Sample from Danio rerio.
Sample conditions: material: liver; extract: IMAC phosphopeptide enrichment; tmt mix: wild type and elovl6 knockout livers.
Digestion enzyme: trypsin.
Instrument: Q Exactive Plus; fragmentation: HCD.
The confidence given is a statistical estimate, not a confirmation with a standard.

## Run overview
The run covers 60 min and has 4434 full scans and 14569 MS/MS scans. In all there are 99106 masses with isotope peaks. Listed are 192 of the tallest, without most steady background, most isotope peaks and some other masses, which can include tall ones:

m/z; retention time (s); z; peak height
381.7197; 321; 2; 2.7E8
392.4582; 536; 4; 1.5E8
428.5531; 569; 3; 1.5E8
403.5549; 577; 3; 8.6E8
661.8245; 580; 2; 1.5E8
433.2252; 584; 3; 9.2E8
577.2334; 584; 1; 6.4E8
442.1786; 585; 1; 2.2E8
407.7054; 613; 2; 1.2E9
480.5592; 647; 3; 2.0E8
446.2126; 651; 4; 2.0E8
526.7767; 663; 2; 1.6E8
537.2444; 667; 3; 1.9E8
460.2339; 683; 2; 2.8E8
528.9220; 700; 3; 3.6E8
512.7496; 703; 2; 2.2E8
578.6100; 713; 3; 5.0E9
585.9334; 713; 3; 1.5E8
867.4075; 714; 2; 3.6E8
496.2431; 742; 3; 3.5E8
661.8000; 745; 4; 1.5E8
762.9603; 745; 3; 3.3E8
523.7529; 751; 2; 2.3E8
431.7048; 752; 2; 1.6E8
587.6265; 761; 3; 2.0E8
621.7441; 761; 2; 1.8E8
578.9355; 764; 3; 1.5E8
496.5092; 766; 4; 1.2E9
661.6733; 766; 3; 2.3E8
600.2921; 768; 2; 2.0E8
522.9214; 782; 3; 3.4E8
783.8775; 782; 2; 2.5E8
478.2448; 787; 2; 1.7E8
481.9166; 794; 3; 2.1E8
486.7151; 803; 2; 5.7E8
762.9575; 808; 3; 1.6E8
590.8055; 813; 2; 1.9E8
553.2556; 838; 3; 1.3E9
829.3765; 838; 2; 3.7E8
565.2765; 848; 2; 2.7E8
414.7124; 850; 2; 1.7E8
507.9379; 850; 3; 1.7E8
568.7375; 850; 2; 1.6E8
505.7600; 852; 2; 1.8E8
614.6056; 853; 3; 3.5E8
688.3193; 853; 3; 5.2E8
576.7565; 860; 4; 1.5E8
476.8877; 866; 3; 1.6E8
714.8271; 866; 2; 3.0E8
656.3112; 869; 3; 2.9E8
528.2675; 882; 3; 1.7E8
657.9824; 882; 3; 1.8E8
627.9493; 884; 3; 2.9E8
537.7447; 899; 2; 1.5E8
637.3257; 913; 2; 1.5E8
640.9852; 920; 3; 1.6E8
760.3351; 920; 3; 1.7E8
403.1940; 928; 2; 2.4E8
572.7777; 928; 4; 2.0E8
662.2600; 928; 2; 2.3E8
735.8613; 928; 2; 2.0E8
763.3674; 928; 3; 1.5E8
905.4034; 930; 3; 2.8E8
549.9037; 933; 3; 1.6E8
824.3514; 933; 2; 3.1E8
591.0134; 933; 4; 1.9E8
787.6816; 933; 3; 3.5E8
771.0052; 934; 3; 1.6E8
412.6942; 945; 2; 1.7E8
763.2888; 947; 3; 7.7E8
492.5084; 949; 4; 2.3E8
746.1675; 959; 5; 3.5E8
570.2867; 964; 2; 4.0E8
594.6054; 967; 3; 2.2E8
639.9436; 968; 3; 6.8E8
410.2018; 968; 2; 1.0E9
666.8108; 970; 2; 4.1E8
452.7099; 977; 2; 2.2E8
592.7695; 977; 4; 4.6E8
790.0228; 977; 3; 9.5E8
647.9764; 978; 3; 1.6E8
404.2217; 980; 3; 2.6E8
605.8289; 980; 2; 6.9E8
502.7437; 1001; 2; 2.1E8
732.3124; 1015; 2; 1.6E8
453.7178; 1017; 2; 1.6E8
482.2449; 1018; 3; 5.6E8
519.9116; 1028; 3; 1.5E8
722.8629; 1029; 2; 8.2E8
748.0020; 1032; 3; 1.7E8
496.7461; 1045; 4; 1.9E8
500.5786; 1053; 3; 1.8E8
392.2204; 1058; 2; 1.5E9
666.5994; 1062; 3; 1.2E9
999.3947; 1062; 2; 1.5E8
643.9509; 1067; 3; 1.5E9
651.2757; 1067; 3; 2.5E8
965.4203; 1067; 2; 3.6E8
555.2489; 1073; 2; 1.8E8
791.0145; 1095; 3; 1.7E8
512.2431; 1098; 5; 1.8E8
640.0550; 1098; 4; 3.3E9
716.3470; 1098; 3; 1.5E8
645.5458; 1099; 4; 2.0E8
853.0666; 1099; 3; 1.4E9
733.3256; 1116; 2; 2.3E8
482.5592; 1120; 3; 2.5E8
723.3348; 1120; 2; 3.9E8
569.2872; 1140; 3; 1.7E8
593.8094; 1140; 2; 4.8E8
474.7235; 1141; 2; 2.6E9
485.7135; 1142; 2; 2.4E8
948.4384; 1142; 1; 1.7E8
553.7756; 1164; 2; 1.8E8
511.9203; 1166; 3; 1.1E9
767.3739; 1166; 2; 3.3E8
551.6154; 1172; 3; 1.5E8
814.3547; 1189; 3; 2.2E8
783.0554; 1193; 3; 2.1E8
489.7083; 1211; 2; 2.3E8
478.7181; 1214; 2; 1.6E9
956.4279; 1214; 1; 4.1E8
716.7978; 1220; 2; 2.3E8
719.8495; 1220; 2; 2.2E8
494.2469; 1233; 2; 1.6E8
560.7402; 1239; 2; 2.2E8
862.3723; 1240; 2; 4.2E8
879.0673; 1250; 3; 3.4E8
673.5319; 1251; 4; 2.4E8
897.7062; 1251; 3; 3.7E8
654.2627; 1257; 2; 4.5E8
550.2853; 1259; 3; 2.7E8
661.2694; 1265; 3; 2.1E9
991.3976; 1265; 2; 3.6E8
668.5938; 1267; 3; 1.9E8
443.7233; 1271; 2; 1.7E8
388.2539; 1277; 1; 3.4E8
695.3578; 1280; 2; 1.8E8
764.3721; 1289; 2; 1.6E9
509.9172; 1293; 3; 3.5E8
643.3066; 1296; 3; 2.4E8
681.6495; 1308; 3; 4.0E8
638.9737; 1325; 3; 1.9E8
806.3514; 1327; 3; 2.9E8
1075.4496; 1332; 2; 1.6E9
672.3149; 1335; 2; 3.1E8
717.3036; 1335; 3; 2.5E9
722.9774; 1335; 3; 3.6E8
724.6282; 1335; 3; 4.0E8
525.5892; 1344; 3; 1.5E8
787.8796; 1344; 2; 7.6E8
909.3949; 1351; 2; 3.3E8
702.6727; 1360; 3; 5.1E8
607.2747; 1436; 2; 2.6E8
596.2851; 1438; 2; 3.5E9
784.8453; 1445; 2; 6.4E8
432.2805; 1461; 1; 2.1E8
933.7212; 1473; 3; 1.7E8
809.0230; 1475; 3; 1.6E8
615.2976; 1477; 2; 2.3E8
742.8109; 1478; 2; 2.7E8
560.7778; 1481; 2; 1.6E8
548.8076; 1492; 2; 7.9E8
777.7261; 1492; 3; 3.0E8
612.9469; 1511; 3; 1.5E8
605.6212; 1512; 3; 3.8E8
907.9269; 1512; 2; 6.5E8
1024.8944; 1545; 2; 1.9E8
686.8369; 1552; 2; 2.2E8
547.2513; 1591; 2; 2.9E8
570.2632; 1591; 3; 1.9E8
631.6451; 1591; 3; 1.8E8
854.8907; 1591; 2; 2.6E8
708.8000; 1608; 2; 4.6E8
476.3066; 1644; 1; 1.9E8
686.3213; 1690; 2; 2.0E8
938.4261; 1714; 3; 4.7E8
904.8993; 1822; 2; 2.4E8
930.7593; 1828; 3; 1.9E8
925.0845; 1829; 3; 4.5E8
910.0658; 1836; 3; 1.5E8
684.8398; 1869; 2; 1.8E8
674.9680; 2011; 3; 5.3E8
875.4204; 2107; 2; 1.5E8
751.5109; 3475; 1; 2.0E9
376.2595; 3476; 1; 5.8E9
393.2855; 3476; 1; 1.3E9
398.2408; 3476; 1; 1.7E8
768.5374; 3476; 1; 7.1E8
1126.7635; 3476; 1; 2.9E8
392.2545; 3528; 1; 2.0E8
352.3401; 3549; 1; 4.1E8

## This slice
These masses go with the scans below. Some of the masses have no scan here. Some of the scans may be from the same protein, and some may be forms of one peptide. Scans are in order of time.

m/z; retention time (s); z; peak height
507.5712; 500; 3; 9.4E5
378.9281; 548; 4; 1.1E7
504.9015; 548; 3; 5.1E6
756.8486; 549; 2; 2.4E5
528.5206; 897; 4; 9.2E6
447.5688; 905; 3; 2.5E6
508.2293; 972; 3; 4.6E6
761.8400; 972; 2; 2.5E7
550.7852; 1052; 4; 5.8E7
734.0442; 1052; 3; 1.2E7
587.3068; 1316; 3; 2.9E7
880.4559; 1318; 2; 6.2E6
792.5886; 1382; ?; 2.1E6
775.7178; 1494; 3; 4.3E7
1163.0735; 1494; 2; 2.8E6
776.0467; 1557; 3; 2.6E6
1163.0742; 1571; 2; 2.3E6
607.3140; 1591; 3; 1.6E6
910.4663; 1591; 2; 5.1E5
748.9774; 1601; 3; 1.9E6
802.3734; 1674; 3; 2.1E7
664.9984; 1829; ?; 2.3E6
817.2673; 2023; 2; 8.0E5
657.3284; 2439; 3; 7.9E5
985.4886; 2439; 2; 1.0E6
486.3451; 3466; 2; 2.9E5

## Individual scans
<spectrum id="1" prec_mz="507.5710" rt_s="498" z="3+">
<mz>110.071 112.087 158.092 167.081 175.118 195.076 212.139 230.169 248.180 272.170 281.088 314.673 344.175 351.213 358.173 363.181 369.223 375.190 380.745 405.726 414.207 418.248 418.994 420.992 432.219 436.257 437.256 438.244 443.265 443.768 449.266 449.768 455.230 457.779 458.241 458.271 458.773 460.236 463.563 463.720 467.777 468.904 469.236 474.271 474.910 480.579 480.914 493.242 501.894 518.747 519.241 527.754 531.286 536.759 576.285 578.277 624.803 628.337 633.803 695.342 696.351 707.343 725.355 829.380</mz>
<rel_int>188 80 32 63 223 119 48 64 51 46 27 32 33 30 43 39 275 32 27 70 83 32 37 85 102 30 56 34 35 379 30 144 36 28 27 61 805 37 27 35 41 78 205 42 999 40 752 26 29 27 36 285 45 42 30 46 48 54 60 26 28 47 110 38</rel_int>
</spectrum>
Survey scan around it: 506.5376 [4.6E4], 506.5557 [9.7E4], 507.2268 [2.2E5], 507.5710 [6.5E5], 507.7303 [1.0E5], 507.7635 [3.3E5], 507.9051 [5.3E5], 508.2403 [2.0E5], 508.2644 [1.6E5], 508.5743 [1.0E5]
Labelled peaks: 175.118 (y1 +R), 272.170 (y2 +P), 369.223 (y3 +P), 418.248 (b2 +(tmt)-ST), 578.277 (b3 +C(cam)), 358.173 (b4^2 +H), 829.380 (b5 +N), 493.242 (b6^2 +R), 158.092 (y1-17), 351.213 (y3-18), 438.244 (y4-98), 527.754 (b7-98^2), 576.285 (b8-98^2), 624.803 (b9-98^2), 474.910 (p-98^3), 501.894 (p-17^3), 110.071 (H immonium), 112.087 (R-17 immonium), 230.169 (cleaved tag)
Best candidate: (tmt)-STC(cam)HNRS(ph)PPR, 0.99

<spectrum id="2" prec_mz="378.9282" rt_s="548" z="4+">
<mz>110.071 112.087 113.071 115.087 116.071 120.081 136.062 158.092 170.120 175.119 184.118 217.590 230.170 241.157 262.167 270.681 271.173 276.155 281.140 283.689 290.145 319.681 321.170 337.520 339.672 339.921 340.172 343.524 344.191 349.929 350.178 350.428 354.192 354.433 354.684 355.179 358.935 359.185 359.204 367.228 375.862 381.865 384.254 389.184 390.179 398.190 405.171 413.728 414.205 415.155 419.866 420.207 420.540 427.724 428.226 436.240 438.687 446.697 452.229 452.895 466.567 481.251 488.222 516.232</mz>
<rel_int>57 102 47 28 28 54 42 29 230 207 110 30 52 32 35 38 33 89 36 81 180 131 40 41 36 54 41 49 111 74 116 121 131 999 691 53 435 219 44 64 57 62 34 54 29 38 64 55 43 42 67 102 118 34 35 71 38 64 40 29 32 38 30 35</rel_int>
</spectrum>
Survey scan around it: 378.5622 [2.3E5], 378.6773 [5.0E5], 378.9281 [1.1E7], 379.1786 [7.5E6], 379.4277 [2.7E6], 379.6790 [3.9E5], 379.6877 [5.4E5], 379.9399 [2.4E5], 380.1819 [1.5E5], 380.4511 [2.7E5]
Labelled peaks: 175.119 (y1 +R), 290.145 (y2 +D), 405.171 (y3 +D), 281.140 (y4^2 +R), 367.228 (b1 +(tmt)-H), 184.118 (b1^2), 262.167 (b2^2 +R), 319.681 (b3^2 +D), 158.092 (y1-17), 389.184 (y6-98^2), 446.697 (y7-98^2), 354.192 (b4-98^2), 427.724 (b5-98^2), 354.433 (p-98^4), 110.071 (H immonium), 112.087 (R-17 immonium), 120.081 (F immonium), 230.170 (cleaved tag), 354.684 (p-98^4 isotope), 428.226 (b5-98^2 isotope)
Best candidate: (tmt)-HRDS(ph)FRDDR, 0.99

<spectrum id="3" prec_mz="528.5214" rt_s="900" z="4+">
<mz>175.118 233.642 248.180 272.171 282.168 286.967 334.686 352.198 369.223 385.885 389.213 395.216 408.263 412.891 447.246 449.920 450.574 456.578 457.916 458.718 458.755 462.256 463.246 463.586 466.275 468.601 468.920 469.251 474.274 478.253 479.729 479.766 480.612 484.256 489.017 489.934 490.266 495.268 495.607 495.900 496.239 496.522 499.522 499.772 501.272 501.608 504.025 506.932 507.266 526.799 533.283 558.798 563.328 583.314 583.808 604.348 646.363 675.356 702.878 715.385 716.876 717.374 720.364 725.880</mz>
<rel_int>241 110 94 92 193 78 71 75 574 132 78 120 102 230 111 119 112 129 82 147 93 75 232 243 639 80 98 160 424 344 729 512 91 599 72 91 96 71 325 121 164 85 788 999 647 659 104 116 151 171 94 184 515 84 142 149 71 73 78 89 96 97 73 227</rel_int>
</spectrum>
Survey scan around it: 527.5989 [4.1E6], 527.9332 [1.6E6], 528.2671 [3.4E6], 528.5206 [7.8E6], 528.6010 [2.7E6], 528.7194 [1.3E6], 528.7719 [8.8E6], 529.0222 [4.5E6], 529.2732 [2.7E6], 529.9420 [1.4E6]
Labelled peaks: 175.118 (y1 +R), 272.171 (y2 +P), 369.223 (y3 +P), 466.275 (y4 +P), 233.642 (y4^2), 563.328 (y5 +P), 282.168 (y5^2), 352.198 (y3-17), 646.363 (y6-18), 469.251 (b6-17^2), 533.283 (b7-17^2), 583.314 (b8-98^2), 675.356 (b10-98^2), 725.880 (b11-98^2), 504.025 (p-98^4)
Best candidate: (tmt)-RGEERPQT(ph)PSTPPPPR, 0.50 / (tmt)-RGEERPQTPST(ph)PPPPR, 0.20 / (tmt)-RGEERPQTPS(ph)TPPPPR, 0.15
The doubt is over which residue is modified.

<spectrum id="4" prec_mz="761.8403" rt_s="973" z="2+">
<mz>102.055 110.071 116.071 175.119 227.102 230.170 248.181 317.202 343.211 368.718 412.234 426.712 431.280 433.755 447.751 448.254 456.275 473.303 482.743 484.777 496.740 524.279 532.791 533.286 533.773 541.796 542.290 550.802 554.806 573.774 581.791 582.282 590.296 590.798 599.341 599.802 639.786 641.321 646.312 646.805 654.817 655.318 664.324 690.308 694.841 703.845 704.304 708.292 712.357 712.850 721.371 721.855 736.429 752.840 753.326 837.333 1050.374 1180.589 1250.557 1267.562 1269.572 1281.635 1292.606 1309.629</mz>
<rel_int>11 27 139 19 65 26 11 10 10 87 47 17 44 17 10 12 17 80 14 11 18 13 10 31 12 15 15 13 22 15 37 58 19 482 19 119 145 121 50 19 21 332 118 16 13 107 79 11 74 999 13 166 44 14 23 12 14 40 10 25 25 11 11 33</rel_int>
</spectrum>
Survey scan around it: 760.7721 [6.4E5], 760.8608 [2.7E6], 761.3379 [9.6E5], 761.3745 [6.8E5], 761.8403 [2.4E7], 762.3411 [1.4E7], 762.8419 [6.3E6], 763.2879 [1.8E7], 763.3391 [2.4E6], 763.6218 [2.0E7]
Labelled peaks: 116.071 (y1 +P), 1050.374 (y10), 317.202 (b1 +(tmt)-S), 473.303 (b2 +R), 496.740 (b7^2), 639.786 (b10^2 +GND), 704.304 (b11^2 +E), 227.102 (y2-18), 456.275 (b2-17), 736.429 (b5-98), 412.234 (b6-98^2), 447.751 (b7-98^2), 533.286 (b9-98^2), 1180.589 (b10-98), 590.798 (b10-98^2), 1309.629 (b11-98), 655.318 (b11-98^2), 712.850 (p-98^2), 752.840 (p-18^2), 753.326 (p-17^2), 102.055 (E immonium), 230.170 (cleaved tag)
Best candidate: (tmt)-SRPPS(ph)SAGNDEP, 0.90

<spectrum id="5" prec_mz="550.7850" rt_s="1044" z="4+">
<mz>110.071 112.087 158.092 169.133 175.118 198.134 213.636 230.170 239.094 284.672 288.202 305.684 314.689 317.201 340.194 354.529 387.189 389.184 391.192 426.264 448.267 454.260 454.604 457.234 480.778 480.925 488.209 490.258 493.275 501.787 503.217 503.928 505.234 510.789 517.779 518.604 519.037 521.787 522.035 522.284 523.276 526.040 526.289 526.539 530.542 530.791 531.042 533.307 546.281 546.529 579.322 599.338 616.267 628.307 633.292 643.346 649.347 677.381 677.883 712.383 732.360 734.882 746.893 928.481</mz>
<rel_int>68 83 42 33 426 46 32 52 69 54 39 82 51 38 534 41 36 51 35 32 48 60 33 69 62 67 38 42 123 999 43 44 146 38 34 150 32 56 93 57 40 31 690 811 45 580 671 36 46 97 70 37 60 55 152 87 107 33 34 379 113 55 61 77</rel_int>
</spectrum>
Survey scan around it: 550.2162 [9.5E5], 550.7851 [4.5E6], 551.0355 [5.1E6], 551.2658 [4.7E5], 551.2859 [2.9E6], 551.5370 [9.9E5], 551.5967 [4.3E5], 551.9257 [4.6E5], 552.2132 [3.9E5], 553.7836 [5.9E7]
Labelled peaks: 175.118 (y1 +R), 391.192 (y3 +TD), 505.234 (y4 +N), 633.292 (y5 +Q), 732.360 (y6 +V), 928.481 (y8 +PV), 599.338 (y10^2 +RL), 712.383 (y12^2 +PE), 317.201 (b1 +(tmt)-S), 454.260 (b2 +H), 305.684 (b3^2 +R), 389.184 (b4^2 +S(ph)), 387.189 (b7^3 +PER), 457.234 (b9^3 +LP), 734.882 (b10^2 +V), 490.258 (b10^3), 523.276 (b11^3 +V), 158.092 (y1-17), 488.209 (y4-17), 616.267 (y5-17), 746.893 (y13-98^2), 340.194 (b4-98^2), 628.307 (b8-17^2), 426.264 (a2), 526.289 (p-98^4), 546.281 (p-18^4), 546.529 (p-17^4), 110.071 (H immonium), 112.087 (R-17 immonium), 230.170 (cleaved tag), 526.539 (p-98^4 isotope)
Best candidate: (tmt)-SHRS(ph)PERLPVVQNTDR, 0.99

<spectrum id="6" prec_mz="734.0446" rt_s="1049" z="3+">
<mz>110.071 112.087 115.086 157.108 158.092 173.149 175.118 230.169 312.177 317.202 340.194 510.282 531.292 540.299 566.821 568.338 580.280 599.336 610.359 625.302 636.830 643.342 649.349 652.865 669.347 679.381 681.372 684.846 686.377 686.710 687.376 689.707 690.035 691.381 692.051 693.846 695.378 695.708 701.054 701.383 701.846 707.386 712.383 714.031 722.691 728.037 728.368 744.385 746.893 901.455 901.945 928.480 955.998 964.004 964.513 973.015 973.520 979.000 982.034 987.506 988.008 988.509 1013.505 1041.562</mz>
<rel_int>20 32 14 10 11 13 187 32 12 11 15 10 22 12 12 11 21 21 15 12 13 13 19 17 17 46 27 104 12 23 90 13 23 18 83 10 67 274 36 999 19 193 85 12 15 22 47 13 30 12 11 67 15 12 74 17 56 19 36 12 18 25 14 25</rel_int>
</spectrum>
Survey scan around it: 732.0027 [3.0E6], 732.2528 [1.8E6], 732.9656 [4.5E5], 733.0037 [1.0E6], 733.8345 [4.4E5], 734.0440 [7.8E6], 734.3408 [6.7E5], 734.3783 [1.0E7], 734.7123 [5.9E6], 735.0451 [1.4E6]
Same neutral mass as scan 5, in a different charge state and at about the same time. The peaks in common include that scan's b1, y1, y8, y10^2 and y12^2.
Labelled peaks: 175.118 (y1 +R), 928.480 (y8), 1041.562 (y9 +L), 599.336 (y10^2 +R), 712.383 (y12^2 +PE), 317.202 (b1 +(tmt)-S), 610.359 (b3 +HR), 580.280 (b7^2), 636.830 (b8^2 +L), 955.998 (b14^2), 1013.505 (b15^2 +D), 157.108 (y1-18), 158.092 (y1-17), 746.893 (y13-98^2), 679.381 (b4-98), 340.194 (b4-98^2), 531.292 (b7-98^2), 964.513 (b15-98^2), 701.383 (p-98^3), 728.037 (p-18^3), 728.368 (p-17^3), 110.071 (H immonium), 112.087 (R-17 immonium), 230.169 (cleaved tag)
Best candidate: (tmt)-SHRS(ph)PERLPVVQNTDR, 0.99

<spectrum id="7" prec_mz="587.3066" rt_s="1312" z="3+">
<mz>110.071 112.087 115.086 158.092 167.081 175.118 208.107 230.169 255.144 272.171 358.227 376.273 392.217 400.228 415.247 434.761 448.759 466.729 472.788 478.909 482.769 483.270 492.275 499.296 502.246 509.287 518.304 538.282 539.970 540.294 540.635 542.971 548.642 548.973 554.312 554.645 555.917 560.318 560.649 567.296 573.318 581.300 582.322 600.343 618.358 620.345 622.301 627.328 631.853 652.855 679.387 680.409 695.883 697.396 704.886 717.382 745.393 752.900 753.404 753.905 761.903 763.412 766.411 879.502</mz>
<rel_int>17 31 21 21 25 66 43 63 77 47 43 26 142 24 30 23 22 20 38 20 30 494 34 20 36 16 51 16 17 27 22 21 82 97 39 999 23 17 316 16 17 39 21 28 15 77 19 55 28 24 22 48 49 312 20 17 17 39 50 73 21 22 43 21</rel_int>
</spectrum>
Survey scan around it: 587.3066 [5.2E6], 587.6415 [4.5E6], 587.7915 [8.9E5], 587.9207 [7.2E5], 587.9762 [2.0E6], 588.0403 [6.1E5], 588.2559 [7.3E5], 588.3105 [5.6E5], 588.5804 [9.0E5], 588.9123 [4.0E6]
Labelled peaks: 175.118 (y1 +R), 272.171 (y2 +P), 400.228 (y3 +Q), 499.296 (y4 +V), 600.343 (y5 +T), 697.396 (y6 +P), 567.296 (y9^2 +RLS(ph)), 358.227 (b1 +(tmt)-Q), 415.247 (b2 +G), 627.328 (b4 +PD), 392.217 (b5^2 +R), 448.759 (b6^2 +L), 158.092 (y1-17), 255.144 (y2-17), 679.387 (y6-18), 518.304 (y9-98^2), 652.855 (y12-98^2), 483.270 (b7-98^2), 582.322 (b9-98^2), 622.301 (b9-18^2), 631.853 (b10-98^2), 695.883 (b11-98^2), 554.645 (p-98^3), 581.300 (p-18^3), 112.087 (R-17 immonium), 230.169 (cleaved tag)
Best candidate: (tmt)-QGPDRLS(ph)PTVQPR, 0.99

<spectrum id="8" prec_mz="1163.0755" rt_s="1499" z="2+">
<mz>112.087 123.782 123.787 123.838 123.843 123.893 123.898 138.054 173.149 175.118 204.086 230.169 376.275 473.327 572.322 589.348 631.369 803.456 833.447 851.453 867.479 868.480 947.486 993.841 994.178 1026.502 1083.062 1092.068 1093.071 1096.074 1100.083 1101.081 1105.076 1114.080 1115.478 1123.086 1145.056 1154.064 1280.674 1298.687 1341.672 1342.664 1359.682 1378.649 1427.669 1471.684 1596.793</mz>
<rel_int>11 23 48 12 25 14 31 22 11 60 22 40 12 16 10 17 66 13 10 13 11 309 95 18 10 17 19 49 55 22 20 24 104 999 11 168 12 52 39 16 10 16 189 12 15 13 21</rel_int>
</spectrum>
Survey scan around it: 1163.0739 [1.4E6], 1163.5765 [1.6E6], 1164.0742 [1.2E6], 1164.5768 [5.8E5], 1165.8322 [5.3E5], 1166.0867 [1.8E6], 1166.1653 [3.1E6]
Labelled peaks: 175.118 (y1 +R), 833.447 (y8), 947.486 (y9 +N), 1359.682 (y13), 631.369 (b4), 1378.649 (b11), 1341.672 (y13-18), 1342.664 (y13-17), 1596.793 (y16-98), 868.480 (b7-98), 1280.674 (b11-98), 1114.080 (p-98^2), 1154.064 (p-18^2), 112.087 (R-17 immonium), 230.169 (cleaved tag)
Best candidate: (tmt)-TGSRPGT(ph)PSIDNAATSNTLR, 0.90

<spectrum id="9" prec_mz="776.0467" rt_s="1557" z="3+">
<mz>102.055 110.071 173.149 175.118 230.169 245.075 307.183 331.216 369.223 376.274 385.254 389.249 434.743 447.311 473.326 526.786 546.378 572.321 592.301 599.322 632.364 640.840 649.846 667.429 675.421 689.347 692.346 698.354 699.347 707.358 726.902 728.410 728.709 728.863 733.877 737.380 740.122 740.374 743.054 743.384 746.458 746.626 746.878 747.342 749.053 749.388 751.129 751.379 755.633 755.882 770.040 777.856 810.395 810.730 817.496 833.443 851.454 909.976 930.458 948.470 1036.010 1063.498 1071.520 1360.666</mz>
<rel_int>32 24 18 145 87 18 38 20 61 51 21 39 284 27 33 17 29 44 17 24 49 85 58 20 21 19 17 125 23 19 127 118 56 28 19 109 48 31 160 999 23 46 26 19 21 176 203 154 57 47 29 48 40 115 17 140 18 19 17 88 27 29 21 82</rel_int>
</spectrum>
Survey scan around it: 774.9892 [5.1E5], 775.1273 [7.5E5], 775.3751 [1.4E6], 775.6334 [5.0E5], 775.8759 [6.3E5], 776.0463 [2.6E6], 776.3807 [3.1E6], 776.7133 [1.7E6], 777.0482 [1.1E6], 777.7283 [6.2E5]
Compared with scan 8, this peptide measures about 0.98 Da heavier. The peaks in common include that scan's y1 and y8. Moved by the same mass: scan 8's y9 to 948.470, y13 to 1360.666.
Labelled peaks: 175.118 (y1 +R), 389.249 (y3 +TL), 833.443 (y8), 948.470 (y9 +N(deam)), 1360.666 (y13), 331.216 (b1 +(tmt)-T), 747.342 (b12^2), 930.458 (y9-18), 307.183 (b4-18^2), 434.743 (b7-98^2), 526.786 (b9-98^2), 640.840 (b11-98^2), 698.354 (b12-98^2), 733.877 (b13-98^2), 743.384 (p-98^3), 770.040 (p-18^3), 230.169 (cleaved tag)
Best candidate: (tmt)-TGSRPGT(ph)PSIDN(deam)AATSNTLR, 0.90

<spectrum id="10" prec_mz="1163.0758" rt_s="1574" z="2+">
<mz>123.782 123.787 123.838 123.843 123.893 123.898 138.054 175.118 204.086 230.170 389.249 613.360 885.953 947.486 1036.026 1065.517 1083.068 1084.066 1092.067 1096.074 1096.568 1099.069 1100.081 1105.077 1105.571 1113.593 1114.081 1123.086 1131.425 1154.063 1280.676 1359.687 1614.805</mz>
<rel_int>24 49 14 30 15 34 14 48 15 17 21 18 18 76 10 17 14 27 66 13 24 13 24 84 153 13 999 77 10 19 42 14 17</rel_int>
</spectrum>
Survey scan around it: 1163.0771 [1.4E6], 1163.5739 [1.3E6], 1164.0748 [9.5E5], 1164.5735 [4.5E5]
The same precursor as scan 8. A modification may sit on another residue here, which would move the fragments between the two sites. The peaks in common include scan 8's y1, y9 and y13.
Labelled peaks: 175.118 (y1 +R), 389.249 (y3 +TL), 947.486 (y9), 1359.687 (y13), 1614.805 (y16 +PGT), 885.953 (y17^2 +R), 613.360 (b4-98), 1280.676 (b11-98), 1114.081 (p-98^2), 1154.063 (p-18^2), 230.170 (cleaved tag)
Best candidate: (tmt)-TGS(ph)RPGTPSIDNAATSNTLR, 0.55 / (tmt)-T(ph)GSRPGTPSIDNAATSNTLR, 0.30
The doubt is over which residue is modified.

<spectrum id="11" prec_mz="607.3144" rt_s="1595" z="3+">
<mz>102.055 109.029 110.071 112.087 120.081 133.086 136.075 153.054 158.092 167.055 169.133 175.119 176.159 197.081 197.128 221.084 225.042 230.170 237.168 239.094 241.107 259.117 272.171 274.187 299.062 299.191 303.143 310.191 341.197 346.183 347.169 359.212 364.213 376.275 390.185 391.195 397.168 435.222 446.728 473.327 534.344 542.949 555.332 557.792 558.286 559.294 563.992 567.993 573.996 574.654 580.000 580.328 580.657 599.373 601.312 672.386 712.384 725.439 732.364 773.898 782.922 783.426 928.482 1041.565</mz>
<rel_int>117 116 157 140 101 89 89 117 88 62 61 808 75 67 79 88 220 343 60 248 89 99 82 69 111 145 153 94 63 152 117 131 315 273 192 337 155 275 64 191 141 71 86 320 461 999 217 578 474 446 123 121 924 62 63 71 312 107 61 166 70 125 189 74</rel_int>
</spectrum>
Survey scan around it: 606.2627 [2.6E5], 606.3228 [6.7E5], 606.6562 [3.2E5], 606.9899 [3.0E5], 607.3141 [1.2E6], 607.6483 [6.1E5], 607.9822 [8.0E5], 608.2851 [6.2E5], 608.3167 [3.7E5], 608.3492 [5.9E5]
Compared with scan 5, the neutral mass is about 380.19 Da lighter. The peaks in common include scan 5's y1, y3, y6, y8 and y12^2.
Labelled peaks: 175.119 (y1 +R), 391.195 (y3 +TD), 732.364 (y6 +VQN), 928.482 (y8 +PV), 1041.565 (y9 +L), 712.384 (y12^2 +PER), 397.168 (b1 +(tmt)-S(ph)), 390.185 (b4^2 +PER), 446.728 (b5^2 +L), 158.092 (y1-17), 341.197 (b4-98^2), 574.654 (p-98^3), 601.312 (p-18^3), 102.055 (E immonium), 112.087 (R-17 immonium), 230.170 (cleaved tag)
Best candidate: (tmt)-S(ph)PERLPVVQNTDR, 0.99

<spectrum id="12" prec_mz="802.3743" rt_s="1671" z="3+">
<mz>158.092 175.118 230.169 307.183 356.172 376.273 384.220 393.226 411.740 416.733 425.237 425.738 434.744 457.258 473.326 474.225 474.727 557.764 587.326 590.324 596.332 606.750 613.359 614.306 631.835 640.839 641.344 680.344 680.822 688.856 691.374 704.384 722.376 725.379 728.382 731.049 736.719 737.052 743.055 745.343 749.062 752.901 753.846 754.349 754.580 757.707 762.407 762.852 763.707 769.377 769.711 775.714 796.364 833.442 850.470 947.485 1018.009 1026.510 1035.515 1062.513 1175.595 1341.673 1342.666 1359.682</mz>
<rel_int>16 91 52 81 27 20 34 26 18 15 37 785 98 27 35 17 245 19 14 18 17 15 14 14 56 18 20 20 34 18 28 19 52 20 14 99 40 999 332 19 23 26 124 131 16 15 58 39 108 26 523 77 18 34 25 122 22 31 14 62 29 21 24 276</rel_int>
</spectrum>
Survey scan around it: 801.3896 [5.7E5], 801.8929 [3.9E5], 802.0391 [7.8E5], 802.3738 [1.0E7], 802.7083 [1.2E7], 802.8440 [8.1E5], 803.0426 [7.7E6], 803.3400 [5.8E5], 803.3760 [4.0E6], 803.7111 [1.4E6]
Relative to scan 8, this peptide measures about 79.96 Da heavier. Shared peaks include that scan's y1, y8, y9 and y13.
Labelled peaks: 175.118 (y1 +R), 590.324 (y5), 691.374 (y6 +T), 762.407 (y7 +A), 833.442 (y8 +A), 947.485 (y9 +N), 1062.513 (y10 +D), 1175.595 (y11 +I), 1359.682 (y13 +PS), 680.344 (y13^2), 356.172 (b4^2), 158.092 (y1-17), 1341.673 (y13-18), 1342.666 (y13-17), 457.258 (b3-98), 613.359 (b4-98), 307.183 (b4-98^2), 384.220 (b6-98^2), 474.727 (b7-98^2), 606.750 (b9-18^2), 680.822 (b11-98^2), 769.711 (p-98^3), 796.364 (p-18^3), 230.169 (cleaved tag)
Best candidate: (tmt)-T(ph)GSRPGT(ph)PSIDNAATSNTLR, 0.50 / (tmt)-TGS(ph)RPGT(ph)PSIDNAATSNTLR, 0.45
The doubt is over which residue is modified.

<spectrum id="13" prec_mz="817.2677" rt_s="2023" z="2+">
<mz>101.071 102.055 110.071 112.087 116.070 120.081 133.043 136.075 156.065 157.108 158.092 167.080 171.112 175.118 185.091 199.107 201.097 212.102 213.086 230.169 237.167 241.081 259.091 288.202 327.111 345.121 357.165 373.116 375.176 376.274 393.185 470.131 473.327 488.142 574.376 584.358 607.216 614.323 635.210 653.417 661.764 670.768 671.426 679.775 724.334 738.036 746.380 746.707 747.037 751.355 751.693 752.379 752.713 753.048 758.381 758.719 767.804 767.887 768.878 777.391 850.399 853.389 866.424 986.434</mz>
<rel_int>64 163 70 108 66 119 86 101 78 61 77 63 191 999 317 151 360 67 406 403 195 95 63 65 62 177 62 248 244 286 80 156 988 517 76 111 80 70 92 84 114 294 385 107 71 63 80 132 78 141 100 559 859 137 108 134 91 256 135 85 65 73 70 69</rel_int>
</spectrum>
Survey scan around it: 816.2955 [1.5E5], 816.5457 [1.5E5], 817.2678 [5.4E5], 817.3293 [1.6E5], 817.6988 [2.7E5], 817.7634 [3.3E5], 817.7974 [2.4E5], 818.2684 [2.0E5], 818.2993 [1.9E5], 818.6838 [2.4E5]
Labelled peaks: nothing assigned
Best candidate: no confident match

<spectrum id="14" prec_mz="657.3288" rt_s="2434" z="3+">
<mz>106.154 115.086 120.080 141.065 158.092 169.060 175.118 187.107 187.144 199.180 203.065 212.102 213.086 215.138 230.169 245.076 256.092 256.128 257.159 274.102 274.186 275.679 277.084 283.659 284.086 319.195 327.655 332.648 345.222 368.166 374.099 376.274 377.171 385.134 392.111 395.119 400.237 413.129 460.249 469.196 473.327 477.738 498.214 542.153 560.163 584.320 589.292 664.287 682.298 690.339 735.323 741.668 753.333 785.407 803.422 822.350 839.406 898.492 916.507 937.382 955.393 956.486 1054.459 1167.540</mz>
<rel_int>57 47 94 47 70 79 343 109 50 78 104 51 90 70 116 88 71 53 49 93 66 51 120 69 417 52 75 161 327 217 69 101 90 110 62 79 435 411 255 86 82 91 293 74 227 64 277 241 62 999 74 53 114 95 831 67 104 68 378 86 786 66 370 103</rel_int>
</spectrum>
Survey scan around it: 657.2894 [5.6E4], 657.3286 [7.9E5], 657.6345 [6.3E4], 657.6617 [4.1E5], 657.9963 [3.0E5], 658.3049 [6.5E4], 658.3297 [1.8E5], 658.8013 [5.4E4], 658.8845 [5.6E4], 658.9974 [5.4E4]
Labelled peaks: 175.118 (y1 +R), 274.186 (y2 +V), 345.222 (y3 +A), 460.249 (y4 +D), 589.292 (y5 +E), 690.339 (y6 +T), 803.422 (y7 +L), 916.507 (y8 +L), 498.214 (b2 +(tmt)-ST(ph)), 682.298 (b4 +PS), 753.333 (b5 +A), 955.393 (b7 +SD), 1054.459 (b8 +V), 1167.540 (b9 +L), 158.092 (y1-17), 257.159 (y2-17), 785.407 (y7-18), 898.492 (y8-18), 400.237 (b2-98), 584.320 (b4-98), 664.287 (b4-18), 735.323 (b5-18), 822.350 (b6-18), 937.382 (b7-18), 956.486 (b8-98), 187.144 (int. LT-28), 203.065 (int. SD), 215.138 (int. LT), 245.076 (int. ED), 256.092 (int. ASD-18), 256.128 (int. PSA), 274.102 (int. ASD), 230.169 (cleaved tag)
Best candidate: (tmt)-ST(ph)PSASDVLLTEDAVR, 0.80 / (tmt)-S(ph)TPSASDVLLTEDAVR, 0.15
The doubt is over which residue is modified.

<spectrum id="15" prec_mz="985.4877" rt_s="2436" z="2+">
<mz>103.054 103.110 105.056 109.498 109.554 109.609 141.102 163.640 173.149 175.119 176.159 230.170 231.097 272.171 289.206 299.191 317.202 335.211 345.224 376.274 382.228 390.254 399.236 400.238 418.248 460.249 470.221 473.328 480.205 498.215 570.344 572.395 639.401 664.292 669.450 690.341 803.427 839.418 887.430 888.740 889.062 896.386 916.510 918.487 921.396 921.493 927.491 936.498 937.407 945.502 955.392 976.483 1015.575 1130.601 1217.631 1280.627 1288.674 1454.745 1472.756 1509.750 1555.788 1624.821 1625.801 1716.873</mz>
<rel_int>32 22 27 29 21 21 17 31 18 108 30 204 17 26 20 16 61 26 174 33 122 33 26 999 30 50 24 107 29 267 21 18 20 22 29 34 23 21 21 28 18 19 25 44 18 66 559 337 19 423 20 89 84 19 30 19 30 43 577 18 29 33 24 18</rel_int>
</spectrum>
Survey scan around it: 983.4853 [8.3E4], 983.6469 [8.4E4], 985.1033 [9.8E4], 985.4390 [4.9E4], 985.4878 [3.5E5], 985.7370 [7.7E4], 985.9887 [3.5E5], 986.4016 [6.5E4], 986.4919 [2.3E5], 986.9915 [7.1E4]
Labelled peaks: 175.119 (y1 +R), 345.224 (y3 +AV), 460.249 (y4 +D), 690.341 (y6 +TE), 803.427 (y7 +L), 916.510 (y8 +L), 1015.575 (y9 +V), 1130.601 (y10 +D), 1217.631 (y11 +S), 1288.674 (y12 +A), 1472.756 (y14 +PS), 317.202 (b1 +(tmt)-S), 498.215 (b2 +T(ph)), 955.392 (b7), 1280.627 (b10 +VLL), 1454.745 (y14-18), 1555.788 (y15-98), 400.238 (b2-98), 480.205 (b2-18), 664.292 (b4-18), 289.206 (a1), 470.221 (a2), 936.498 (p-98^2), 976.483 (p-18^2), 231.097 (int. TE), 230.170 (cleaved tag)
Best candidate: (tmt)-ST(ph)PSASDVLLTEDAVR, 0.98

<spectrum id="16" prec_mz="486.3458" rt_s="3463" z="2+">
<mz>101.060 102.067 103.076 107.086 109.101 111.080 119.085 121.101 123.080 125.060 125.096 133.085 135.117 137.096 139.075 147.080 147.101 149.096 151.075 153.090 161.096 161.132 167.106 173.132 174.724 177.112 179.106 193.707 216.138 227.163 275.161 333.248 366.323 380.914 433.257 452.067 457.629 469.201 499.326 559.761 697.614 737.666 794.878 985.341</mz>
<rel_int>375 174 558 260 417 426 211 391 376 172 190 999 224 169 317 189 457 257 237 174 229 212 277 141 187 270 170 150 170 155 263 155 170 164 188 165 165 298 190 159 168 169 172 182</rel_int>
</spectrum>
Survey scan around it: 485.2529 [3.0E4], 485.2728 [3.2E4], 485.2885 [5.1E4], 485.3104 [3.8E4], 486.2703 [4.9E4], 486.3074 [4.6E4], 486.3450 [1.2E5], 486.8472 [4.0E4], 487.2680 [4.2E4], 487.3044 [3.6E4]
Labelled peaks: nothing assigned
Best candidate: not identified

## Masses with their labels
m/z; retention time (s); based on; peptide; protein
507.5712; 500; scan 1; (tmt)-STC(cam)HNRS(ph)PPR; prpf4ba
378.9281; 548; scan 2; (tmt)-HRDS(ph)FRDDR; prpf4ba
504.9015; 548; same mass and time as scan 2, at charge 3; (tmt)-HRDS(ph)FRDDR; prpf4ba
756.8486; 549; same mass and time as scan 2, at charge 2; (tmt)-HRDS(ph)FRDDR; prpf4ba
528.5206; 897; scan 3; (tmt)-RGEERPQT(ph)PSTPPPPR (site uncertain); camsap3
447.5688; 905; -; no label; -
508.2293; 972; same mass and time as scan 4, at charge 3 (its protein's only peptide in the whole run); (tmt)-SRPPS(ph)SAGNDEP; sgta (rests on one peptide)
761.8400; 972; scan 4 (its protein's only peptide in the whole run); (tmt)-SRPPS(ph)SAGNDEP; sgta (rests on one peptide)
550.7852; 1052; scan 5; (tmt)-SHRS(ph)PERLPVVQNTDR; prpf4ba
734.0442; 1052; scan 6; (tmt)-SHRS(ph)PERLPVVQNTDR; prpf4ba
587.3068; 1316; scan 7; (tmt)-QGPDRLS(ph)PTVQPR; prpf4ba
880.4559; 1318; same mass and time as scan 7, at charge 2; (tmt)-QGPDRLS(ph)PTVQPR; prpf4ba
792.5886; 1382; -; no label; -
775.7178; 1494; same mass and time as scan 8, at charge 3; (tmt)-TGSRPGT(ph)PSIDNAATSNTLR; gtf2f1
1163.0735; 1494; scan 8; (tmt)-TGSRPGT(ph)PSIDNAATSNTLR; gtf2f1
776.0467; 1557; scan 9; (tmt)-TGSRPGT(ph)PSIDN(deam)AATSNTLR; gtf2f1
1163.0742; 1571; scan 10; (tmt)-TGS(ph)RPGTPSIDNAATSNTLR (site uncertain); gtf2f1
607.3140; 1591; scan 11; (tmt)-S(ph)PERLPVVQNTDR; prpf4ba
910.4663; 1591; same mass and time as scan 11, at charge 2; (tmt)-S(ph)PERLPVVQNTDR; prpf4ba
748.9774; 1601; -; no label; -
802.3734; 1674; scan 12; (tmt)-T(ph)GSRPGT(ph)PSIDNAATSNTLR (site uncertain); gtf2f1
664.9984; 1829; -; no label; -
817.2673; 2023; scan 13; no label; -
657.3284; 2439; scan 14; (tmt)-ST(ph)PSASDVLLTEDAVR (site uncertain); gtf2f1
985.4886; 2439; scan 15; (tmt)-ST(ph)PSASDVLLTEDAVR; gtf2f1
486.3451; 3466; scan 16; no label; -

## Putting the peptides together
- Scans 1, 2, 5, 6, 7 and 11: 5 peptides of Serine/threonine-protein kinase PRP4 homolog (prpf4ba, B0V1K6). These scans cover residues 87-95, 340-368 and 375-384 of its 986 residues.
- Scans 8, 9, 10, 12, 14 and 15: 2 peptides of Transcription initiation factor IIF subunit alpha (gtf2f1, A0AB32T7Y2). These scans cover residues 422-441 and 489-504 of its 561 residues.